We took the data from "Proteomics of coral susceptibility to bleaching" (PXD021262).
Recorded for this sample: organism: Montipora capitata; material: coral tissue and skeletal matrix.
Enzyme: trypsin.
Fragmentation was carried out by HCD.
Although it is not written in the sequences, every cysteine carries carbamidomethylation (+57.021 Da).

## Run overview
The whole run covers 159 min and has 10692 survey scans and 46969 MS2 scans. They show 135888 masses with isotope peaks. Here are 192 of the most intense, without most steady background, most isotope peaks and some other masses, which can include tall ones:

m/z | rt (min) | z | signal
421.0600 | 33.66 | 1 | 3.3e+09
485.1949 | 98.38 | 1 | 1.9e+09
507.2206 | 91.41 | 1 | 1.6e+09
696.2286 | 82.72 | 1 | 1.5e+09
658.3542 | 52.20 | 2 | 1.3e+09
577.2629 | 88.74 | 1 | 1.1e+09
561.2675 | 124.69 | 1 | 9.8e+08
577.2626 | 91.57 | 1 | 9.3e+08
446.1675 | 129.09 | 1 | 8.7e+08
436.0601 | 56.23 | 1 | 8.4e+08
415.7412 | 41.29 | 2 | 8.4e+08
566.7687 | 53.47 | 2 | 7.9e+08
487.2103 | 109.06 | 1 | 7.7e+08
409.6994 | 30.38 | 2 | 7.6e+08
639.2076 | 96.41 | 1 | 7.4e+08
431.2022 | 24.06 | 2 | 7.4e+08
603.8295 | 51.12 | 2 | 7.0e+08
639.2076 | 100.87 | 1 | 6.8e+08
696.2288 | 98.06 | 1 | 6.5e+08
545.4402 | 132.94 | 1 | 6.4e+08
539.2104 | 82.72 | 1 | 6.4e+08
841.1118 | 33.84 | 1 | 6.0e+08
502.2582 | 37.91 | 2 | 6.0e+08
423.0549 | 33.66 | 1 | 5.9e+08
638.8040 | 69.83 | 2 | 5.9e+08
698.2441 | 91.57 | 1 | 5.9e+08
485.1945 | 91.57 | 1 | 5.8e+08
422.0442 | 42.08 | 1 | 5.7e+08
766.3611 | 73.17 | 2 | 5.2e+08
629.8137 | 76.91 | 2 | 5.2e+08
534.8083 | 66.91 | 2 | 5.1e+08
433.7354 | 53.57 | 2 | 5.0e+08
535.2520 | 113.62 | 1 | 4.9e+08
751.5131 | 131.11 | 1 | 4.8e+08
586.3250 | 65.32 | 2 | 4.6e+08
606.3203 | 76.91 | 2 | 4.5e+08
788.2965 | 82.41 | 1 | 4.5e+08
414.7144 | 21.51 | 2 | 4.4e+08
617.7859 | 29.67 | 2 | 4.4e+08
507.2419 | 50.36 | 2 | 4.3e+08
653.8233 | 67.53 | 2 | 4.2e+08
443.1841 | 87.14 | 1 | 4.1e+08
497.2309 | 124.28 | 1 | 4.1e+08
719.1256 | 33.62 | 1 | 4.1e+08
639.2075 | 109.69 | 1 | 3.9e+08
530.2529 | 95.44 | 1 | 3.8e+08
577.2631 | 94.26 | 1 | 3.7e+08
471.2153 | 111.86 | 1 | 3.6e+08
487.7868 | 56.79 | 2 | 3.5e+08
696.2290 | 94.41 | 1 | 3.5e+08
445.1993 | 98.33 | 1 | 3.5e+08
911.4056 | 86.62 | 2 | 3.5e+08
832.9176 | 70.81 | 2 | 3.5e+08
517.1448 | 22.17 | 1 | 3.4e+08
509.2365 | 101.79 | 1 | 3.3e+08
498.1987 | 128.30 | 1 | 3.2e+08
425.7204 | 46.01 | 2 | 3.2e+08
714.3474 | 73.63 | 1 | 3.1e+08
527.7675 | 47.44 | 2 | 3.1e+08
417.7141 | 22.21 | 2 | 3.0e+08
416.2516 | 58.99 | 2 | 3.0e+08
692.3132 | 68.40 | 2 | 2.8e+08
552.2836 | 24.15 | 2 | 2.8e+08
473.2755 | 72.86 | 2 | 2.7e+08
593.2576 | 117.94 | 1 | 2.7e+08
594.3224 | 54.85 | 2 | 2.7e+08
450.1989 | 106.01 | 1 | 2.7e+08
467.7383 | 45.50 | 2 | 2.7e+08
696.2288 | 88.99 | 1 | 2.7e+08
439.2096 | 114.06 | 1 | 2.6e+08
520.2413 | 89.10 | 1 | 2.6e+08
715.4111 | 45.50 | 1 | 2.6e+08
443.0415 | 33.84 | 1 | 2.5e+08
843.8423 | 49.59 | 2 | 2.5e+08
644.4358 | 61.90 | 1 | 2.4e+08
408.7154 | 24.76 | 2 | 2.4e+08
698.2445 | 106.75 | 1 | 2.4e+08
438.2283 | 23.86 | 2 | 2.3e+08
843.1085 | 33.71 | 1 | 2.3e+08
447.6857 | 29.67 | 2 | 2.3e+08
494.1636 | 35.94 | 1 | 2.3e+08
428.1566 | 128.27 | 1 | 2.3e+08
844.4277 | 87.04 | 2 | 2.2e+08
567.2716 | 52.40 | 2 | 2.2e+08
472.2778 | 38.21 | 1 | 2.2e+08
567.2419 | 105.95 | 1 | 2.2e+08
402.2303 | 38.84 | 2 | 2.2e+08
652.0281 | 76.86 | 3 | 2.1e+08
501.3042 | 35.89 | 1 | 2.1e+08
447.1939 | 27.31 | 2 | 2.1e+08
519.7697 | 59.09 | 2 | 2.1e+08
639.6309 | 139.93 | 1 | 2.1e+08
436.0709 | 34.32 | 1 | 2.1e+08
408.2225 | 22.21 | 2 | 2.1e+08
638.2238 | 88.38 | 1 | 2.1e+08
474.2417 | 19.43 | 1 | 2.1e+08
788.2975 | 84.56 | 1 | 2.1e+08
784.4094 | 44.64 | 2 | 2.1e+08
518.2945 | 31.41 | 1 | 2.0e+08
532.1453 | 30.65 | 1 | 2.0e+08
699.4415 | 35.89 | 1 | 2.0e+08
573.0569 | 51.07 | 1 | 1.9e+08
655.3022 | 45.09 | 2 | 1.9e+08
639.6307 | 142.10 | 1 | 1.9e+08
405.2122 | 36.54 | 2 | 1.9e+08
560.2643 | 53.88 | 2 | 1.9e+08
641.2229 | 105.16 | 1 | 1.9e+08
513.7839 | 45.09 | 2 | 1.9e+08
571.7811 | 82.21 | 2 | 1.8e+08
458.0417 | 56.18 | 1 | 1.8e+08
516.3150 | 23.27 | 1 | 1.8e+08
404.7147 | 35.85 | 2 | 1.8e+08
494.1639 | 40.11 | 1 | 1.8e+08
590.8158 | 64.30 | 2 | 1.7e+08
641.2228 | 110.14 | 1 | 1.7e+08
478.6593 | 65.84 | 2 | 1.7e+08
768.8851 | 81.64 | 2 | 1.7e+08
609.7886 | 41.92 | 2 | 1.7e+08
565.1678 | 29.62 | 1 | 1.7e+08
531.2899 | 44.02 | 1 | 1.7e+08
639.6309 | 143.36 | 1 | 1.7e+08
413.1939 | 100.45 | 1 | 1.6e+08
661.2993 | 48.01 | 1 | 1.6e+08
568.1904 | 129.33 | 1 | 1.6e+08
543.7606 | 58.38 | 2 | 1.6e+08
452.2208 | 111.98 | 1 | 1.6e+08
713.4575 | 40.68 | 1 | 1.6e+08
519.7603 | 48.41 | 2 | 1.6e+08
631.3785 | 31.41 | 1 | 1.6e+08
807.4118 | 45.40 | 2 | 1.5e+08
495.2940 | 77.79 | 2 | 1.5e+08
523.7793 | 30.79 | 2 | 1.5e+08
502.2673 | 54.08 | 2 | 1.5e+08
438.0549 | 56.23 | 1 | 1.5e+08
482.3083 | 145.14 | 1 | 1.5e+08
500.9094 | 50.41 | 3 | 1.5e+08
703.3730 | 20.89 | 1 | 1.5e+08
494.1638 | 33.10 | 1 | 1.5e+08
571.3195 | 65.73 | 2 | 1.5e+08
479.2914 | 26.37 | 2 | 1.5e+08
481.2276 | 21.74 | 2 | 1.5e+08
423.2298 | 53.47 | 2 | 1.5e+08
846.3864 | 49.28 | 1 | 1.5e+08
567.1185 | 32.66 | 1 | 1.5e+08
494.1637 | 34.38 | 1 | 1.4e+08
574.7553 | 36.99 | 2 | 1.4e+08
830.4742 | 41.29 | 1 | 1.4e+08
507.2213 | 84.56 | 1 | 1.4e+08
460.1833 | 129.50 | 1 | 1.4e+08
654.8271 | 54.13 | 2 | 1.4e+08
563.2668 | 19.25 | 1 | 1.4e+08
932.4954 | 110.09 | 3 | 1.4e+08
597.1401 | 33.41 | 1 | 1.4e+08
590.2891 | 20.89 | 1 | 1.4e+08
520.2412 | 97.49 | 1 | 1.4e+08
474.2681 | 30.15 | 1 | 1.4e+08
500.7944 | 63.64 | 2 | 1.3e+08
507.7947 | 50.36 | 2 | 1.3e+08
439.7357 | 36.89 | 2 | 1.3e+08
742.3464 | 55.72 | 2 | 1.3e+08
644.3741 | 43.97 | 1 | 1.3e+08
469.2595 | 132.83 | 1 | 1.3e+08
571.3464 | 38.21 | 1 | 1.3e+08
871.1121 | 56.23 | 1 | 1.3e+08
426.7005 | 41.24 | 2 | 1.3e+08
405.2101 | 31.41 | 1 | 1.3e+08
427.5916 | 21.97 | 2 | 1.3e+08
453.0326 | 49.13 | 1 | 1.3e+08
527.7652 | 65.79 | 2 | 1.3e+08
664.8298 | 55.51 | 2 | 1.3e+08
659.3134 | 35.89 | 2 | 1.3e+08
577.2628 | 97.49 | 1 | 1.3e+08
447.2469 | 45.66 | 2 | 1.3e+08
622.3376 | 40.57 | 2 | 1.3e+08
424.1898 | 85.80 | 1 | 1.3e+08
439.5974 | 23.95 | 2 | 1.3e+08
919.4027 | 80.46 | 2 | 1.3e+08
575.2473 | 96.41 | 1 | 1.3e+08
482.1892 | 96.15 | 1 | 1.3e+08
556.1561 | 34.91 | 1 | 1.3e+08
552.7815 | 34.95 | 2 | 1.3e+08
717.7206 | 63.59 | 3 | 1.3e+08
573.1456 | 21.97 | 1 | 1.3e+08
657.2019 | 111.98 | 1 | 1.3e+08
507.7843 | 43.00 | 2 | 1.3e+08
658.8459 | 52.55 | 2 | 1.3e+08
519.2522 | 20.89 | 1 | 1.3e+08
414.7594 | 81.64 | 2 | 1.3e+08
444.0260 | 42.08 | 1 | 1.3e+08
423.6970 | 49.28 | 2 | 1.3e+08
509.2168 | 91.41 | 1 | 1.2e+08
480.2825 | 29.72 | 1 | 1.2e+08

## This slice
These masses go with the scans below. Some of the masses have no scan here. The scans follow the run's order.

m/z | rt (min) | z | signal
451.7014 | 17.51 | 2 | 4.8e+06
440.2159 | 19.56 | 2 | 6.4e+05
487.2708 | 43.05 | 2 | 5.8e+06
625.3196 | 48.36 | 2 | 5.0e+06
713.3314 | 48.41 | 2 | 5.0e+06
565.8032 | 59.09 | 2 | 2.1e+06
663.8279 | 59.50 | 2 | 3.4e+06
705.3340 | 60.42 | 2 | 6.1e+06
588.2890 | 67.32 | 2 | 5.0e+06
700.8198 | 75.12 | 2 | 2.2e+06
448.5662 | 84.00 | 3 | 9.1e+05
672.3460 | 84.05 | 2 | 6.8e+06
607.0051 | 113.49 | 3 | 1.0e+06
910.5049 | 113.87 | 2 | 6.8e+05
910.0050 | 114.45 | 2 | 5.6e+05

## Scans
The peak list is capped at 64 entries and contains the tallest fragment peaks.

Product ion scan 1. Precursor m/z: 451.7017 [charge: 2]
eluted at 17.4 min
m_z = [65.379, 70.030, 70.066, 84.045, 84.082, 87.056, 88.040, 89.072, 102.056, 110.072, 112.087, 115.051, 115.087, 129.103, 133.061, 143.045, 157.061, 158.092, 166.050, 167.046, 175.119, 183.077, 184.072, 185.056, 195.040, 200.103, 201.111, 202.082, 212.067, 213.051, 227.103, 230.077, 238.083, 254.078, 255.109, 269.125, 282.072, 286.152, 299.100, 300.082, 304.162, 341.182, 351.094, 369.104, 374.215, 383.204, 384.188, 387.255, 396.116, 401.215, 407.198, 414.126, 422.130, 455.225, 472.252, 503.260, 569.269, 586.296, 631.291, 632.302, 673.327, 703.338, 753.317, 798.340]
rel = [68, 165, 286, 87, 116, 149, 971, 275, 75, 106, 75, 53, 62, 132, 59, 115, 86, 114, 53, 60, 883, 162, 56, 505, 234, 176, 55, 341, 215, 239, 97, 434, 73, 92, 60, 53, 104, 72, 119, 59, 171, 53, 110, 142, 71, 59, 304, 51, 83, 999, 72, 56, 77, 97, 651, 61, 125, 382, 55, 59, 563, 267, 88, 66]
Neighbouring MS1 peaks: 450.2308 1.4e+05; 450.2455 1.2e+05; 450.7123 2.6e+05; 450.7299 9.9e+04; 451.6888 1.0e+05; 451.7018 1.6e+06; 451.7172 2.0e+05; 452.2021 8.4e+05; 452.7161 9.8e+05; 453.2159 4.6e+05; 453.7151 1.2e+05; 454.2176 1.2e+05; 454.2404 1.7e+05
Possible identities:
#1 DNSNAPER: 98%
Assignments: y1+ (175.119), y2+ (304.162), y3+ (401.215), y4+ (472.252), y5+ (586.296), y6+ (673.327), b2+ (230.077), y1-NH3+ (158.092), y2-H2O+ (286.152), y3-H2O+ (383.204), y3-NH3+ (384.188), y4-NH3+ (455.225), y5-NH3+ (569.269), b2-H2O+ (212.067), b2-NH3+ (213.051), b3-H2O+ (299.100), b3-NH3+ (300.082), b4-NH3+ (414.126), a1+ (88.040), a2+ (202.082), internal PE (227.103), imm(P) (70.066), imm(E-H2O) (84.045), imm(N) (87.056), imm(E) (102.056), imm(R-NH3) (112.087)

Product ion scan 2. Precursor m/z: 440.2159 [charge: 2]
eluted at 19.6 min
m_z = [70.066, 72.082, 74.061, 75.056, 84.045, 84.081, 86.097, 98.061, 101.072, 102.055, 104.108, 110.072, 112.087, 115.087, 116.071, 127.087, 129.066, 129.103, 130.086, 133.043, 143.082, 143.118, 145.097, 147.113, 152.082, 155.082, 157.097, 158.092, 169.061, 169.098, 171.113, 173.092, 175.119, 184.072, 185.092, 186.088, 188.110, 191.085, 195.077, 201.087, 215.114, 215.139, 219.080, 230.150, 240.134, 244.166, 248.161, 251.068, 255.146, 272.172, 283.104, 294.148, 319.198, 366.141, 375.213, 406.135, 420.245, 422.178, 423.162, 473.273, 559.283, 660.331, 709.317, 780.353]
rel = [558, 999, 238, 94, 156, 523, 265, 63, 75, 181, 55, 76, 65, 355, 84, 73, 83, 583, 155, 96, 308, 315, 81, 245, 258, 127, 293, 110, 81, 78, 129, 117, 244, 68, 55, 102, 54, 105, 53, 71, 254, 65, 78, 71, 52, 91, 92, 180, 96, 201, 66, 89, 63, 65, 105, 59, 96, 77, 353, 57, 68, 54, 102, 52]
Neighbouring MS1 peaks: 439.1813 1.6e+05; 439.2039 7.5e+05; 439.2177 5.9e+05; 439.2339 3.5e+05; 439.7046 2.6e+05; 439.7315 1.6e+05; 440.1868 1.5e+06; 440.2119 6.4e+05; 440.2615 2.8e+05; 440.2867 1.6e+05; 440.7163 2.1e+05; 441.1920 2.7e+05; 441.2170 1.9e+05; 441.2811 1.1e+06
Possible identities:
#1 VACETATK: 95%
Assignments: y1+ (147.113), y2+ (248.161), y3+ (319.198), y4+ (420.245), y6+ (709.317), y7+ (780.353), b2+ (171.113), y1-H2O+ (129.103), y1-NH3+ (130.086), y2-H2O+ (230.150), a2+ (143.118), imm(V) (72.082), imm(T) (74.061), imm(E-H2O) (84.045), imm(K-NH3) (84.081), imm(E) (102.055), imm(C(cam)) (133.043)

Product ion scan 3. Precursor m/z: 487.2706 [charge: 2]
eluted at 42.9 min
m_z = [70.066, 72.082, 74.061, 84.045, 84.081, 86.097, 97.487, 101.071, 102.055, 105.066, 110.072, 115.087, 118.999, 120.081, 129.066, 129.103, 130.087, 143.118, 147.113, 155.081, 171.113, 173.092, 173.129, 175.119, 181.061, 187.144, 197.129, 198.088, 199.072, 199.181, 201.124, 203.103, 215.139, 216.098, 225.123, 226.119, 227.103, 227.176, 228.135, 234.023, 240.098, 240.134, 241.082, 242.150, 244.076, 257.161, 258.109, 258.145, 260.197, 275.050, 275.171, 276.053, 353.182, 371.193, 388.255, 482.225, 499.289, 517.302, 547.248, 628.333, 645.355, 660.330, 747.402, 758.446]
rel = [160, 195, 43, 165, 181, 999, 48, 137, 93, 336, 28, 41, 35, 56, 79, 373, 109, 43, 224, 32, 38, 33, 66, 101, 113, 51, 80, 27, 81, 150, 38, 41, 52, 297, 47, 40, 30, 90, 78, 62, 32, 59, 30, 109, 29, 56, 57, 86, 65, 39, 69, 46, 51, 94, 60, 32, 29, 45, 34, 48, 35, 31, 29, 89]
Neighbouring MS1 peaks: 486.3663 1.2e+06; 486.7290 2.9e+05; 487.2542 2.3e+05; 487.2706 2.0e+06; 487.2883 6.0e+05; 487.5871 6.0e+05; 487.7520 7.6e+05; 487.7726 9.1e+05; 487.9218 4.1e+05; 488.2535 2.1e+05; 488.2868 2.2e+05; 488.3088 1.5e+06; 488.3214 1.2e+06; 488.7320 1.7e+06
Possible identities:
#1 SQIQEIGAK: 70%
#2 QSLEQLQK: 25%
The evidence is split between these peptides.
Assignments for the leading candidate: y1+ (147.113), y3+ (275.171), y4+ (388.255), y5+ (517.302), y6+ (645.355), y7+ (758.446), b2+ (216.098), y1-H2O+ (129.103), y1-NH3+ (130.087), y2-NH3+ (201.124), y3-H2O+ (257.161), y3-NH3+ (258.145), y5-H2O+ (499.289), y6-NH3+ (628.333), b2-H2O+ (198.088), b2-NH3+ (199.072), internal IGA (242.150), internal IQE-H2O (353.182), internal IQE (371.193), imm(E-H2O) (84.045), imm(K-NH3) (84.081), imm(L/I) (86.097), imm(Q) (101.071), imm(E) (102.055)

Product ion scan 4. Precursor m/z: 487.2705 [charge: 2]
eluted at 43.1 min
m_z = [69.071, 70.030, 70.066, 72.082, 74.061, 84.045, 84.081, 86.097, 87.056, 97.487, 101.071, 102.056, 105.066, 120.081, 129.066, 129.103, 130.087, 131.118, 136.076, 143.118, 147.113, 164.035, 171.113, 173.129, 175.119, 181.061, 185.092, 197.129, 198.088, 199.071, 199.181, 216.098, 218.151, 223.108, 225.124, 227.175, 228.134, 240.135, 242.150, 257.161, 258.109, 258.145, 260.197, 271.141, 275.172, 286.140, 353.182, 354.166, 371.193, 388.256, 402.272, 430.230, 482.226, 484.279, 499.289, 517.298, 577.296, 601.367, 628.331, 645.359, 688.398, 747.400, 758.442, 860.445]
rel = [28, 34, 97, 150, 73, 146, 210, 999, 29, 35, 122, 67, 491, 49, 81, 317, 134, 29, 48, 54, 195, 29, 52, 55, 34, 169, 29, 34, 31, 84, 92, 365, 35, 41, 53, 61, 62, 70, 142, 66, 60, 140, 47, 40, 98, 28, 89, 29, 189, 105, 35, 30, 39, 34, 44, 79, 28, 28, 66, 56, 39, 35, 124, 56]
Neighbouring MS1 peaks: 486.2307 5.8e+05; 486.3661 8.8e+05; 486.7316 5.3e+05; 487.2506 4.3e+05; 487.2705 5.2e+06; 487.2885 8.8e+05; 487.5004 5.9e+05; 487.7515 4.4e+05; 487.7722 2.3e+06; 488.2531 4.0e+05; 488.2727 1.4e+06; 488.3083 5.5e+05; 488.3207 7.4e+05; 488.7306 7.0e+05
Possible identities:
#1 SQIQEIGAK: 65%
#2 QSLEQLQK: 35%
The evidence is split between these peptides.
Assignments for the leading candidate: y1+ (147.113), y2+ (218.151), y3+ (275.172), y4+ (388.256), y5+ (517.298), y6+ (645.359), y7+ (758.442), b2+ (216.098), y1-H2O+ (129.103), y1-NH3+ (130.087), y3-H2O+ (257.161), y3-NH3+ (258.145), y5-H2O+ (499.289), y6-NH3+ (628.331), b2-H2O+ (198.088), b2-NH3+ (199.071), internal IGA (242.150), internal IQE-H2O (353.182), internal IQE (371.193), internal IQEI (484.279), imm(E-H2O) (84.045), imm(K-NH3) (84.081), imm(L/I) (86.097), imm(Q) (101.071), imm(E) (102.056)

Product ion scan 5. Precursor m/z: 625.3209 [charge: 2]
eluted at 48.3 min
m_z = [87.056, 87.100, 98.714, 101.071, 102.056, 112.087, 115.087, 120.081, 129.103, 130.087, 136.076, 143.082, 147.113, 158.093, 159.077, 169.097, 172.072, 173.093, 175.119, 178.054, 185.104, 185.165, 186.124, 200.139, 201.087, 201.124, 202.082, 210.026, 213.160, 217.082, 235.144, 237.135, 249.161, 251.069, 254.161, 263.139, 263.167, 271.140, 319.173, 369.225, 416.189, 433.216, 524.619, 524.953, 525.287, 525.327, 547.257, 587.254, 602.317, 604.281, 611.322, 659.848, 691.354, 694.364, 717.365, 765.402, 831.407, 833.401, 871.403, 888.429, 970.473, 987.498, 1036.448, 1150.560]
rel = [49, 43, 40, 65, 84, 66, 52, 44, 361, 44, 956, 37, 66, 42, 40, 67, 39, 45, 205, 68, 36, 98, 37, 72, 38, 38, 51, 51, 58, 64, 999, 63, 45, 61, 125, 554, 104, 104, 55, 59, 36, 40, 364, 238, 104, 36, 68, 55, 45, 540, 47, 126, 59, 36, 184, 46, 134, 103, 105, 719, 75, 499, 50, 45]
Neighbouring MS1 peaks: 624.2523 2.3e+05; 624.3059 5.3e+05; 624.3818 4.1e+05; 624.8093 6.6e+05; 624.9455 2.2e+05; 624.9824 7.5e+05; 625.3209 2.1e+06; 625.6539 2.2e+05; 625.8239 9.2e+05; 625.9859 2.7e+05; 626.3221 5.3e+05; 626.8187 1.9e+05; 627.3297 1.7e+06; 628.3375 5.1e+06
Possible identities:
#1 VYVGNLGNNGSR: 99%
Assignments: y1+ (175.119), y3+ (319.173), y4+ (433.216), y5+ (547.257), y6+ (604.281), y7+ (717.365), y8+ (831.407), y9+ (888.429), y10+ (987.498), y11+ (1150.560), b2+ (263.139), y1-NH3+ (158.093), y4-NH3+ (416.189), y6-NH3+ (587.254), y9-NH3+ (871.403), b10-H2O+ (970.473), a2+ (235.144), internal GN (172.072), internal VGN (271.140), imm(N) (87.056), imm(R-NH3) (112.087), imm(Y) (136.076)

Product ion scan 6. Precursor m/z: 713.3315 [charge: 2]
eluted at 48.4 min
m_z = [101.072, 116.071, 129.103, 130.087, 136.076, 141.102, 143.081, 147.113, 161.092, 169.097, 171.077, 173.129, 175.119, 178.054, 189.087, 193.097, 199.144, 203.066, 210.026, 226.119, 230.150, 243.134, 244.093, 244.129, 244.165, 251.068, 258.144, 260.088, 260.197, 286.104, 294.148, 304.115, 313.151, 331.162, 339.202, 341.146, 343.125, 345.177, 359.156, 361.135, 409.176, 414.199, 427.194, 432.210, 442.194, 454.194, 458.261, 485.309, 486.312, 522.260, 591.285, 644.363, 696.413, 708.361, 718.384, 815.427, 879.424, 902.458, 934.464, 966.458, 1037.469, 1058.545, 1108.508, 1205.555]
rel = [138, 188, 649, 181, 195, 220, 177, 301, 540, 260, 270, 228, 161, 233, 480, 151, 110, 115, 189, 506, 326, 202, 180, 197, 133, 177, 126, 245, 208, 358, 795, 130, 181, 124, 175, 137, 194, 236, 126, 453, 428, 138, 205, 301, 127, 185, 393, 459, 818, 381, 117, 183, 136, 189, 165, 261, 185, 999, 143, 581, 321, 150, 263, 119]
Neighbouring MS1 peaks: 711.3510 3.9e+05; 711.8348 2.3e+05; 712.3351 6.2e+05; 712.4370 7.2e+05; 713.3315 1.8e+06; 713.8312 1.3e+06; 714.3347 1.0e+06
Possible identities:
#1 TSDGVSGNSVLDM(ox)K: 99%
Assignments: y1+ (147.113), y2+ (294.148), y3+ (409.176), y4+ (522.260), y6+ (708.361), y8+ (879.424), y9+ (966.458), b2+ (189.087), b3+ (304.115), b4+ (361.135), y1-H2O+ (129.103), y1-NH3+ (130.087), y2-CH4SO+ (230.150), y3-CH4SO+ (345.177), y4-CH4SO+ (458.261), y6-CH4SO+ (644.363), y8-CH4SO+ (815.427), y9-CH4SO+ (902.458), y11-CH4SO+ (1058.545), b2-H2O+ (171.077), b3-H2O+ (286.104), b4-H2O+ (343.125), b5-H2O+ (442.194), a2+ (161.092), internal GVS-H2O (226.119), internal GVS (244.129), internal SDG (260.088), internal SDGV (359.156)

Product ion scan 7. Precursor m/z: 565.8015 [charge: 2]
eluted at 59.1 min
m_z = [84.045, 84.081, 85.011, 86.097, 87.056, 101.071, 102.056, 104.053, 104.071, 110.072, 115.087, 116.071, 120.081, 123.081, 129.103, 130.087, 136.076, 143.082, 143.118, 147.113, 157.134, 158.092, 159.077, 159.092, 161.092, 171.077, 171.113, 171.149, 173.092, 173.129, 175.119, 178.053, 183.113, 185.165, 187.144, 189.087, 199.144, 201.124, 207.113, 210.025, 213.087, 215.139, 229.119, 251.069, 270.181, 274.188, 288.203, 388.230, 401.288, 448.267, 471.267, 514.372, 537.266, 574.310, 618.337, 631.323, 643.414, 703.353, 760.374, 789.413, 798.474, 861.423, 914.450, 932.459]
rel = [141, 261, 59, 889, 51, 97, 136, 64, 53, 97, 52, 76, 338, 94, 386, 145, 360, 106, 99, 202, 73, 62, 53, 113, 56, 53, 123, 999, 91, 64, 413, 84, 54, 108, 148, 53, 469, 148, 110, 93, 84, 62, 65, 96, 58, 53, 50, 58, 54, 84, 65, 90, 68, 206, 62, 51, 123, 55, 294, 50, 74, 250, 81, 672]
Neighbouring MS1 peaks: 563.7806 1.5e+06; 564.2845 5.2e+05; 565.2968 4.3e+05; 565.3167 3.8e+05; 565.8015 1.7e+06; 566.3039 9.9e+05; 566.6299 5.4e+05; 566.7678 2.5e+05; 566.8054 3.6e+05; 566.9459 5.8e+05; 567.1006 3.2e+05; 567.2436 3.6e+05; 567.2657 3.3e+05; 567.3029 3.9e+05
Possible identities:
#1 VVATGEWNVR: 99%
Assignments: y1+ (175.119), y2+ (274.188), y3+ (388.230), y4+ (574.310), y5+ (703.353), y6+ (760.374), y7+ (861.423), y8+ (932.459), b2+ (199.144), b3+ (270.181), y1-NH3+ (158.092), y8-H2O+ (914.450), a2+ (171.149), imm(E-H2O) (84.045), imm(N) (87.056), imm(E) (102.056), imm(W) (159.092)

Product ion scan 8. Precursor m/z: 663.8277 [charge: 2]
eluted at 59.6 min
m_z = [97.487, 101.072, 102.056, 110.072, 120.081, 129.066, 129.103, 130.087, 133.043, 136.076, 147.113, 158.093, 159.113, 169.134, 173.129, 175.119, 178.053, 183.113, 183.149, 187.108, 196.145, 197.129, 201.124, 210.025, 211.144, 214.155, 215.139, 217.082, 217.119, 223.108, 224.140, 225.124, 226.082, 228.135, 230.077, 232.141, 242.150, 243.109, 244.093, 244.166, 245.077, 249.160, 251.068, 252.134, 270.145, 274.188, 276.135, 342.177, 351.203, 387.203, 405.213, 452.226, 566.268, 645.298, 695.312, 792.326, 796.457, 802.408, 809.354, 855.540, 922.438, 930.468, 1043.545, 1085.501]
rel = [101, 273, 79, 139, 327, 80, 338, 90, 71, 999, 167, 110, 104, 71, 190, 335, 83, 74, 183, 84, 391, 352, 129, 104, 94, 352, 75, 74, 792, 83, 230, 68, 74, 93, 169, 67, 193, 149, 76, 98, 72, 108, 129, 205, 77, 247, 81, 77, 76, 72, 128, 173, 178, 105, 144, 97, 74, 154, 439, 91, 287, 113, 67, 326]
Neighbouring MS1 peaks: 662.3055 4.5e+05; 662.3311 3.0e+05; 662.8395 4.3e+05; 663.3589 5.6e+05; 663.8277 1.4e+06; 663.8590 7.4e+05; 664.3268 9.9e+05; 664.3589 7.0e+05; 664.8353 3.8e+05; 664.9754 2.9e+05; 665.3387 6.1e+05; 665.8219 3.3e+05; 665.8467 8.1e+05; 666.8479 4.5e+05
Possible identities:
#1 QLYLNENGYGR: 99%
Assignments: y1+ (175.119), y2+ (232.141), y4+ (452.226), y5+ (566.268), y6+ (695.312), y7+ (809.354), y8+ (922.438), y9+ (1085.501), b2+ (242.150), b3+ (405.213), y1-NH3+ (158.093), y7-NH3+ (792.326), b2-H2O+ (224.140), b2-NH3+ (225.124), b3-H2O+ (387.203), a1+ (101.072), a2+ (214.155), internal NE-H2O (226.082), internal LN (228.135), internal NE (244.093), imm(E) (102.056), imm(Y) (136.076)

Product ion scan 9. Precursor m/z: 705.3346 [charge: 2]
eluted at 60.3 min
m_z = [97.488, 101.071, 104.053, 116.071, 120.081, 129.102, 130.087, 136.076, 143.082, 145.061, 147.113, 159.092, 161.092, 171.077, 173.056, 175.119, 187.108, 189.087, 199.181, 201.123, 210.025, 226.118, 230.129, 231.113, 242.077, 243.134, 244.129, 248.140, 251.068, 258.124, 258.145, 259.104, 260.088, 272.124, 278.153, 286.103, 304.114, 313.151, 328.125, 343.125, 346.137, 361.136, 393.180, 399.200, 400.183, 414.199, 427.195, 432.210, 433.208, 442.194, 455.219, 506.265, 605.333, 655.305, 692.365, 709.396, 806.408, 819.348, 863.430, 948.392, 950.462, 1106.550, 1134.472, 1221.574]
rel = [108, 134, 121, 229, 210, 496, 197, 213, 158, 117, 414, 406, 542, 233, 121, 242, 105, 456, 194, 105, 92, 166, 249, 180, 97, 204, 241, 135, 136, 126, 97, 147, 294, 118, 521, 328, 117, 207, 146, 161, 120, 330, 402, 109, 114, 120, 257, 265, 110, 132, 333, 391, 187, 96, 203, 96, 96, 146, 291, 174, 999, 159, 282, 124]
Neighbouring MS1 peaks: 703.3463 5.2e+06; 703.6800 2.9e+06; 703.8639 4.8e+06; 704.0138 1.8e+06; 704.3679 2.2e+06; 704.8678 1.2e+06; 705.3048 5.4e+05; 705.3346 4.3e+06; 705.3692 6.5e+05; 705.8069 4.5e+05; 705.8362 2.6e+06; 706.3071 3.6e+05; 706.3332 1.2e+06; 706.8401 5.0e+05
Against scan 6, this peptide measures about 15.99 Da lighter. The peaks in common include scan 6's b2+, b3+, b4+ and y1+. Moved by the same mass: scan 6's y2+ to 278.153, y3+ to 393.180, y4+ to 506.265, y6+ to 692.365, y8+ to 863.430.
Possible identities:
#1 TSDGVSGNSVLDMK: 99%
Assignments: y1+ (147.113), y2+ (278.153), y3+ (393.180), y4+ (506.265), y5+ (605.333), y6+ (692.365), y7+ (806.408), y8+ (863.430), y9+ (950.462), y11+ (1106.550), y12+ (1221.574), b2+ (189.087), b3+ (304.114), b4+ (361.136), y1-H2O+ (129.102), y1-NH3+ (130.087), b2-H2O+ (171.077), b3-H2O+ (286.103), b4-H2O+ (343.125), b5-H2O+ (442.194), a2+ (161.092), internal SG (145.061), internal DG (173.056), internal VS (187.108), internal GVS-H2O (226.118), internal SDG-H2O (242.077), internal GVS (244.129), internal SGN (259.104), internal SDG (260.088), internal DGV (272.124), internal SGNS (346.137), imm(M) (104.053)

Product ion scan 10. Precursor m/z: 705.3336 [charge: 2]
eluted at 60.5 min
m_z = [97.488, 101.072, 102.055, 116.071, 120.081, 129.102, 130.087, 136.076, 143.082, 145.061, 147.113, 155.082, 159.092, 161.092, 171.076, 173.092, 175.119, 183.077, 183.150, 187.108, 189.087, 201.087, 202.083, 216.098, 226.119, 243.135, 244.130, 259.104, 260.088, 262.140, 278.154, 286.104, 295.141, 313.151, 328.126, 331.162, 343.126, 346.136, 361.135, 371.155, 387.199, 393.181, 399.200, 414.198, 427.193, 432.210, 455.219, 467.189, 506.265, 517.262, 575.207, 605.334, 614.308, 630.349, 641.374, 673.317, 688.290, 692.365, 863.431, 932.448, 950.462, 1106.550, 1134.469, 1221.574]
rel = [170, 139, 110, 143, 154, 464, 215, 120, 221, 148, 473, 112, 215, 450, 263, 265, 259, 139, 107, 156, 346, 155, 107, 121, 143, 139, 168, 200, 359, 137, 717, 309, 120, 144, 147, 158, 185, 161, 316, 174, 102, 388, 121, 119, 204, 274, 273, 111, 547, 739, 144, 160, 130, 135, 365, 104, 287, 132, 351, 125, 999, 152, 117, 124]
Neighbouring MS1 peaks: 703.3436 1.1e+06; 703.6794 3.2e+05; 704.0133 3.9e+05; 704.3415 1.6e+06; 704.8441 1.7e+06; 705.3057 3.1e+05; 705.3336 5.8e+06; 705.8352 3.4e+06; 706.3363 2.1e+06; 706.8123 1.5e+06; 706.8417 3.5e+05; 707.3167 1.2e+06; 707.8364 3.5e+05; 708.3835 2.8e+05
Same precursor as scan 9 and at about the same time. Shared peaks include that scan's y3+, y4+, y5+, y6+, y8+, y9+, y11+ and y12+.
Possible identities:
#1 TSDGVSGNSVLDMK: 99%
Assignments: y1+ (147.113), y2+ (278.154), y3+ (393.181), y4+ (506.265), y5+ (605.334), y6+ (692.365), y8+ (863.431), y9+ (950.462), y11+ (1106.550), y12+ (1221.574), b2+ (189.087), b4+ (361.135), y1-H2O+ (129.102), y1-NH3+ (130.087), y9-H2O+ (932.448), b2-H2O+ (171.076), b3-H2O+ (286.104), b4-H2O+ (343.126), a2+ (161.092), internal SG (145.061), internal VS (187.108), internal NS (202.083), internal GVS-H2O (226.119), internal GVS (244.130), internal SGN (259.104), internal SDG (260.088), internal SGNS (346.136)

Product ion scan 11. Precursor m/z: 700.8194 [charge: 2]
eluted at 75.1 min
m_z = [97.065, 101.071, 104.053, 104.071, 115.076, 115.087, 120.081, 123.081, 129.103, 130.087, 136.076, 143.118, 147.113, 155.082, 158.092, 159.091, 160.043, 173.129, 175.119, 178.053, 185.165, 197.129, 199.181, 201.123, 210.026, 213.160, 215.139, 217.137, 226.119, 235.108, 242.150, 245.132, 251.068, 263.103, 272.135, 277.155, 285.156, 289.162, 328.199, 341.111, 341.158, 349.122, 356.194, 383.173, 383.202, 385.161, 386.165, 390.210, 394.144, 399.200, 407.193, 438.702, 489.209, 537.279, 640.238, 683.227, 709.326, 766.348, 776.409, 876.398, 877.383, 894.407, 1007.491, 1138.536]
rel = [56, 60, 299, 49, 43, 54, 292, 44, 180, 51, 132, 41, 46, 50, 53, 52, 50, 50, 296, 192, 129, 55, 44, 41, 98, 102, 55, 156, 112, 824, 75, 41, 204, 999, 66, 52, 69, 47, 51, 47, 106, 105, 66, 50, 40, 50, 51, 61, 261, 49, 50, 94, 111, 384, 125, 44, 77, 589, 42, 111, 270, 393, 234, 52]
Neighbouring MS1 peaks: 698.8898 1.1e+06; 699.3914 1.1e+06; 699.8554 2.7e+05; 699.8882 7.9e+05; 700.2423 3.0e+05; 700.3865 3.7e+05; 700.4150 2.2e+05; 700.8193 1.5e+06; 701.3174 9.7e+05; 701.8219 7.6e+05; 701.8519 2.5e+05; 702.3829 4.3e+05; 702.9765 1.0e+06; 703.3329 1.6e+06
Possible identities:
#1 DFMIQGGDFTNR: 99%
Assignments: y1+ (175.119), y2+ (289.162), y3+ (390.210), y4+ (537.279), y6+ (709.326), y7+ (766.348), y8+ (894.407), y9+ (1007.491), y10+ (1138.536), b2+ (263.103), b3+ (394.144), y1-NH3+ (158.092), y2-NH3+ (272.135), y8-H2O+ (876.398), y8-NH3+ (877.383), y8-H2O++ (438.702), a2+ (235.108), internal MI-CO (217.137), internal IQ (242.150), internal MI (245.132), internal IQGG (356.194), imm(Q) (101.071), imm(M) (104.053), imm(F) (120.081)

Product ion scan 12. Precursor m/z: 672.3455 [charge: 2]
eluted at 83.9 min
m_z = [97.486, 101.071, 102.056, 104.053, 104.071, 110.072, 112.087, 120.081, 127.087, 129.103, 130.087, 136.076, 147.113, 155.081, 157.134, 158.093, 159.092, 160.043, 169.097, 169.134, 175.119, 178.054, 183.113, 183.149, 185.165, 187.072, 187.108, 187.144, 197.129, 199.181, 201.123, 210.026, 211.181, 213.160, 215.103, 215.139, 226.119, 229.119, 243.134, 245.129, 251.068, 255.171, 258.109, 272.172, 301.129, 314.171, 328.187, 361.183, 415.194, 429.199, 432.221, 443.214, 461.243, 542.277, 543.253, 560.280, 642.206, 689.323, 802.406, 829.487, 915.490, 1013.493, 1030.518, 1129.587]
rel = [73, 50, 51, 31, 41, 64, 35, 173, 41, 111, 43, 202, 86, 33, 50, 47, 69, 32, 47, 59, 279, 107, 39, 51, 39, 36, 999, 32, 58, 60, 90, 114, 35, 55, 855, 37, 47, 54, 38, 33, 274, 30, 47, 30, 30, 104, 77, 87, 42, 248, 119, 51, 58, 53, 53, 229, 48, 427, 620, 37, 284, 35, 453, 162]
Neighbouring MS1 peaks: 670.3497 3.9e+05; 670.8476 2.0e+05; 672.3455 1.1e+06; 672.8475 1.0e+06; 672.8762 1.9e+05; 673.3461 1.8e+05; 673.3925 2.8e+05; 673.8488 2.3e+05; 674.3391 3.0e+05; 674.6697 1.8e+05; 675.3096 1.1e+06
Possible identities:
#1 DVVDIIEQAGER: 99%
Assignments: y1+ (175.119), y3+ (361.183), y4+ (432.221), y5+ (560.280), y6+ (689.323), y7+ (802.406), y8+ (915.490), y9+ (1030.518), y10+ (1129.587), b2+ (215.103), b3+ (314.171), b4+ (429.199), y1-NH3+ (158.093), y4-NH3+ (415.194), y5-NH3+ (543.253), y9-NH3+ (1013.493), a2+ (187.108), internal GE (187.072), internal DI-CO (201.123), internal IE-CO (215.139), internal DI (229.119), internal IE (243.134), internal EQ (258.109), internal VDI (328.187), imm(Q) (101.071), imm(E) (102.056), imm(R-NH3) (112.087)

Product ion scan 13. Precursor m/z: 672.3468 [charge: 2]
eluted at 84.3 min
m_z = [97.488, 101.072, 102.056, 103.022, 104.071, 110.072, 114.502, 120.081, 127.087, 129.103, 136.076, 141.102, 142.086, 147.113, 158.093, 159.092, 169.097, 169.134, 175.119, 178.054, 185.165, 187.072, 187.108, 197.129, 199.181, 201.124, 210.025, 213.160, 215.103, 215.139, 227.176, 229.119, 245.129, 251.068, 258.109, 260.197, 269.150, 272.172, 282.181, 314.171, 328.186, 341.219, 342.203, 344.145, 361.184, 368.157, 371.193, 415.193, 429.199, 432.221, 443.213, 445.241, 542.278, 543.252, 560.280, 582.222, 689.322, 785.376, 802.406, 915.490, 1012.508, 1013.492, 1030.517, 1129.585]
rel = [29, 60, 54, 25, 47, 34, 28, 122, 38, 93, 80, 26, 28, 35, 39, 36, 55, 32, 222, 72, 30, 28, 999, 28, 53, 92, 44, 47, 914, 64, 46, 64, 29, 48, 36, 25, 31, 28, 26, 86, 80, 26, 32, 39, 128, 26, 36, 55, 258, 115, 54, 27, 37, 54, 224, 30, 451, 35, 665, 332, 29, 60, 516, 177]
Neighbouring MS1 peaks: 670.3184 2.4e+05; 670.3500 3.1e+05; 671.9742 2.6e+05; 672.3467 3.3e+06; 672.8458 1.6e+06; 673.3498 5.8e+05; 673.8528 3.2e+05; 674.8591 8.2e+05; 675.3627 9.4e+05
Same precursor as scan 12 and at about the same time. Shared peaks include that scan's y3+, y4+, y5+, y6+, y7+, y8+, y9+ and y10+.
Possible identities:
#1 DVVDIIEQAGER: 99%
Assignments: y1+ (175.119), y3+ (361.184), y4+ (432.221), y5+ (560.280), y6+ (689.322), y7+ (802.406), y8+ (915.490), y9+ (1030.517), y10+ (1129.585), b2+ (215.103), b3+ (314.171), b4+ (429.199), b5+ (542.278), y1-NH3+ (158.093), y4-NH3+ (415.193), y5-NH3+ (543.252), y7-NH3+ (785.376), y9-H2O+ (1012.508), y9-NH3+ (1013.492), a2+ (187.108), internal GE (187.072), internal II-CO (199.181), internal DI-CO (201.124), internal II (227.176), internal DI (229.119), internal EQ (258.109), internal VDI (328.186), internal DII (342.203), internal IEQ (371.193), imm(Q) (101.072), imm(E) (102.056)

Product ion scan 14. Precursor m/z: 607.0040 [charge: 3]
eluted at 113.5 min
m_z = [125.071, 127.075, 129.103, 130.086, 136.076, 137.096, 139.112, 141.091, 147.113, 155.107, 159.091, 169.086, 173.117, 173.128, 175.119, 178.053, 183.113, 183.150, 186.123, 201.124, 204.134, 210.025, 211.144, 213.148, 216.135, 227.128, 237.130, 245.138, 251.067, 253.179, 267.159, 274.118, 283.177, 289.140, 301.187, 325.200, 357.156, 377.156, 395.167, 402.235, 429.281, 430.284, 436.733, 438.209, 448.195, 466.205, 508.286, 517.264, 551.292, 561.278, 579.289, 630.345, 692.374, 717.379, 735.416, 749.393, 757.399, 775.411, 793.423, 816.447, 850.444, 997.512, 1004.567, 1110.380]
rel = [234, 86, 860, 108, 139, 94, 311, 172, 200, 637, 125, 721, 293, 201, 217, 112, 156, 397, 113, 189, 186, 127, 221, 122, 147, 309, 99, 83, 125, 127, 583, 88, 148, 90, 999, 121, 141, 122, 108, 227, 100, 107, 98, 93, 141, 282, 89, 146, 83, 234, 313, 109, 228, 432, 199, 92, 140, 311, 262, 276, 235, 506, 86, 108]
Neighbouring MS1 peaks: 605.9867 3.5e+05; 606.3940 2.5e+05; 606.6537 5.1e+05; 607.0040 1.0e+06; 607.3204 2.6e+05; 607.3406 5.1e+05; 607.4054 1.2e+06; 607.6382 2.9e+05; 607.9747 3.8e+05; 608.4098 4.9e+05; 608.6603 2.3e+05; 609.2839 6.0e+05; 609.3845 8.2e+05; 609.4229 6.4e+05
Possible identities:
#1 EAGHAILTPLVSLDTPGK: 99%
Assignments: y1+ (147.113), y2+ (204.134), y3+ (301.187), y4+ (402.235), y5+ (517.264), y6+ (630.345), y7+ (717.379), y8+ (816.447), b4+ (395.167), b5+ (466.205), b6+ (579.289), b7+ (692.374), b8+ (793.423), y1-H2O+ (129.103), y1-NH3+ (130.086), y2-H2O+ (186.123), y3-H2O+ (283.177), b4-H2O+ (377.156), b5-H2O+ (448.195), b6-H2O+ (561.278), b8-H2O+ (775.411), b9-H2O++ (436.733), a5+ (438.209), a6+ (551.292)

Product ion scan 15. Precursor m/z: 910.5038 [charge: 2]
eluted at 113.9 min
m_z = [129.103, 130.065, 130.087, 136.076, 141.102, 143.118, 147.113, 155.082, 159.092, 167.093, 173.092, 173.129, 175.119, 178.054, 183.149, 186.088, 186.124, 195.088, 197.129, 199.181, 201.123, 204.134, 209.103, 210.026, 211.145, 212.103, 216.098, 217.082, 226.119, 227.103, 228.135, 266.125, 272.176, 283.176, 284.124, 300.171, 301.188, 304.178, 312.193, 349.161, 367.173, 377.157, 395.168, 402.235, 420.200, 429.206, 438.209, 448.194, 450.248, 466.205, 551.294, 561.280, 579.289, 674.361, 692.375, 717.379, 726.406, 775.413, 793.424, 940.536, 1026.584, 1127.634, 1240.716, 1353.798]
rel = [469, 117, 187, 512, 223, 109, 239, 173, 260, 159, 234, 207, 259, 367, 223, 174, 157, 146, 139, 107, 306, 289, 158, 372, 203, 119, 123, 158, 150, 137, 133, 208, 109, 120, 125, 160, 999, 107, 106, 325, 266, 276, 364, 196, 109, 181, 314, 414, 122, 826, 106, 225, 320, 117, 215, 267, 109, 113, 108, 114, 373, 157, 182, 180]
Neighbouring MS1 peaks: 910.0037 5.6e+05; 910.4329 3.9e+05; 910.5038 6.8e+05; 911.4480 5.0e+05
Possible identities:
#1 EAGHAILTPLVSLDTPGK picked at isotope +1: 99%
Assignments: y1+ (147.113), y2+ (204.134), y3+ (301.188), y4+ (402.235), y7+ (717.379), y10+ (1026.584), y11+ (1127.634), y12+ (1240.716), y13+ (1353.798), b4+ (395.168), b5+ (466.205), b6+ (579.289), b7+ (692.375), b8+ (793.424), y1-H2O+ (129.103), y1-NH3+ (130.087), y2-H2O+ (186.124), y3-H2O+ (283.176), b4-H2O+ (377.157), b5-H2O+ (448.194), b6-H2O+ (561.280), b7-H2O+ (674.361), b8-H2O+ (775.413), a2+ (173.092), a4+ (367.173), a5+ (438.209), a6+ (551.294), internal PG (155.082), internal GH-CO (167.093), internal SL-CO (173.129), internal PL-CO (183.149), internal GH (195.088), internal SL (201.123), internal HA (209.103), internal PL (211.145), internal DT (217.082), internal AGH (266.125), internal LTP (312.193)

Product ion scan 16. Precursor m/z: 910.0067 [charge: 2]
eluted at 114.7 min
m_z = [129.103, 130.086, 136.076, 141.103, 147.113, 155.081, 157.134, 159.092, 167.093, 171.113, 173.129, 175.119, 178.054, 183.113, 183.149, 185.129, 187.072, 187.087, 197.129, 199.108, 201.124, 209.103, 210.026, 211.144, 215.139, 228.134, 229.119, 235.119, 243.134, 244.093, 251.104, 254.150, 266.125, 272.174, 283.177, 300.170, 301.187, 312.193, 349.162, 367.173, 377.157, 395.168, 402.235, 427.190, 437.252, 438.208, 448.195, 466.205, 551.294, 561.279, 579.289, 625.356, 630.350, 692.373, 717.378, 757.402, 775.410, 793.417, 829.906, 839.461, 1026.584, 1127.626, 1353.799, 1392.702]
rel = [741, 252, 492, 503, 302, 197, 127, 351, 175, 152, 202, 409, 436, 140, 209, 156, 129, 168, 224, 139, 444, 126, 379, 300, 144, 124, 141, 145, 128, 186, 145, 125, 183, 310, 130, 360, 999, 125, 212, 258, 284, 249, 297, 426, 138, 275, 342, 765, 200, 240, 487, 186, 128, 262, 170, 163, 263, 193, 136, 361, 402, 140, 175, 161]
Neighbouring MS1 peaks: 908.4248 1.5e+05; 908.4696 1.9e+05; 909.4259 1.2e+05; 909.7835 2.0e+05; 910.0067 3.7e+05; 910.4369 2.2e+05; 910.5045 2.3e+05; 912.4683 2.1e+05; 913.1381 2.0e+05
Same neutral mass as scan 14, at another charge. Recurring here: scan 14's b6+, b7+, b8+, y1+, y3+, y4+, y6+ and y7+.
Possible identities:
#1 EAGHAILTPLVSLDTPGK: 99%
Assignments: y1+ (147.113), y3+ (301.187), y4+ (402.235), y6+ (630.350), y7+ (717.378), y10+ (1026.584), y11+ (1127.626), y13+ (1353.799), b4+ (395.168), b5+ (466.205), b6+ (579.289), b7+ (692.373), b8+ (793.417), y1-H2O+ (129.103), y1-NH3+ (130.086), y3-H2O+ (283.177), b4-H2O+ (377.157), b5-H2O+ (448.195), b6-H2O+ (561.279), b8-H2O+ (775.410), a4+ (367.173), a5+ (438.208), a6+ (551.294), internal AGH (266.125), internal LTP (312.193), internal PLVSLD (625.356)

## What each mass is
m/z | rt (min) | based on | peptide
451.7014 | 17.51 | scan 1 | DNSNAPER
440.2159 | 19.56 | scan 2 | VACETATK
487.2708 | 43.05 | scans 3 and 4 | SQIQEIGAK (uncertain)
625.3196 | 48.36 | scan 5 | VYVGNLGNNGSR
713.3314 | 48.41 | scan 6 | TSDGVSGNSVLDM(ox)K
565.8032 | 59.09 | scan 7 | VVATGEWNVR
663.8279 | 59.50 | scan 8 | QLYLNENGYGR
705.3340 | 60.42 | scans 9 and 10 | TSDGVSGNSVLDMK
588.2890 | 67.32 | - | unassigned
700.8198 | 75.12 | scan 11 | DFMIQGGDFTNR
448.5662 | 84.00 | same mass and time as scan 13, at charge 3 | DVVDIIEQAGER
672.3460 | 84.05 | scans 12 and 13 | DVVDIIEQAGER
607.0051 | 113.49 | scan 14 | EAGHAILTPLVSLDTPGK
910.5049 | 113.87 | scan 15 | EAGHAILTPLVSLDTPGK picked at isotope +1
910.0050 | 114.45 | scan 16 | EAGHAILTPLVSLDTPGK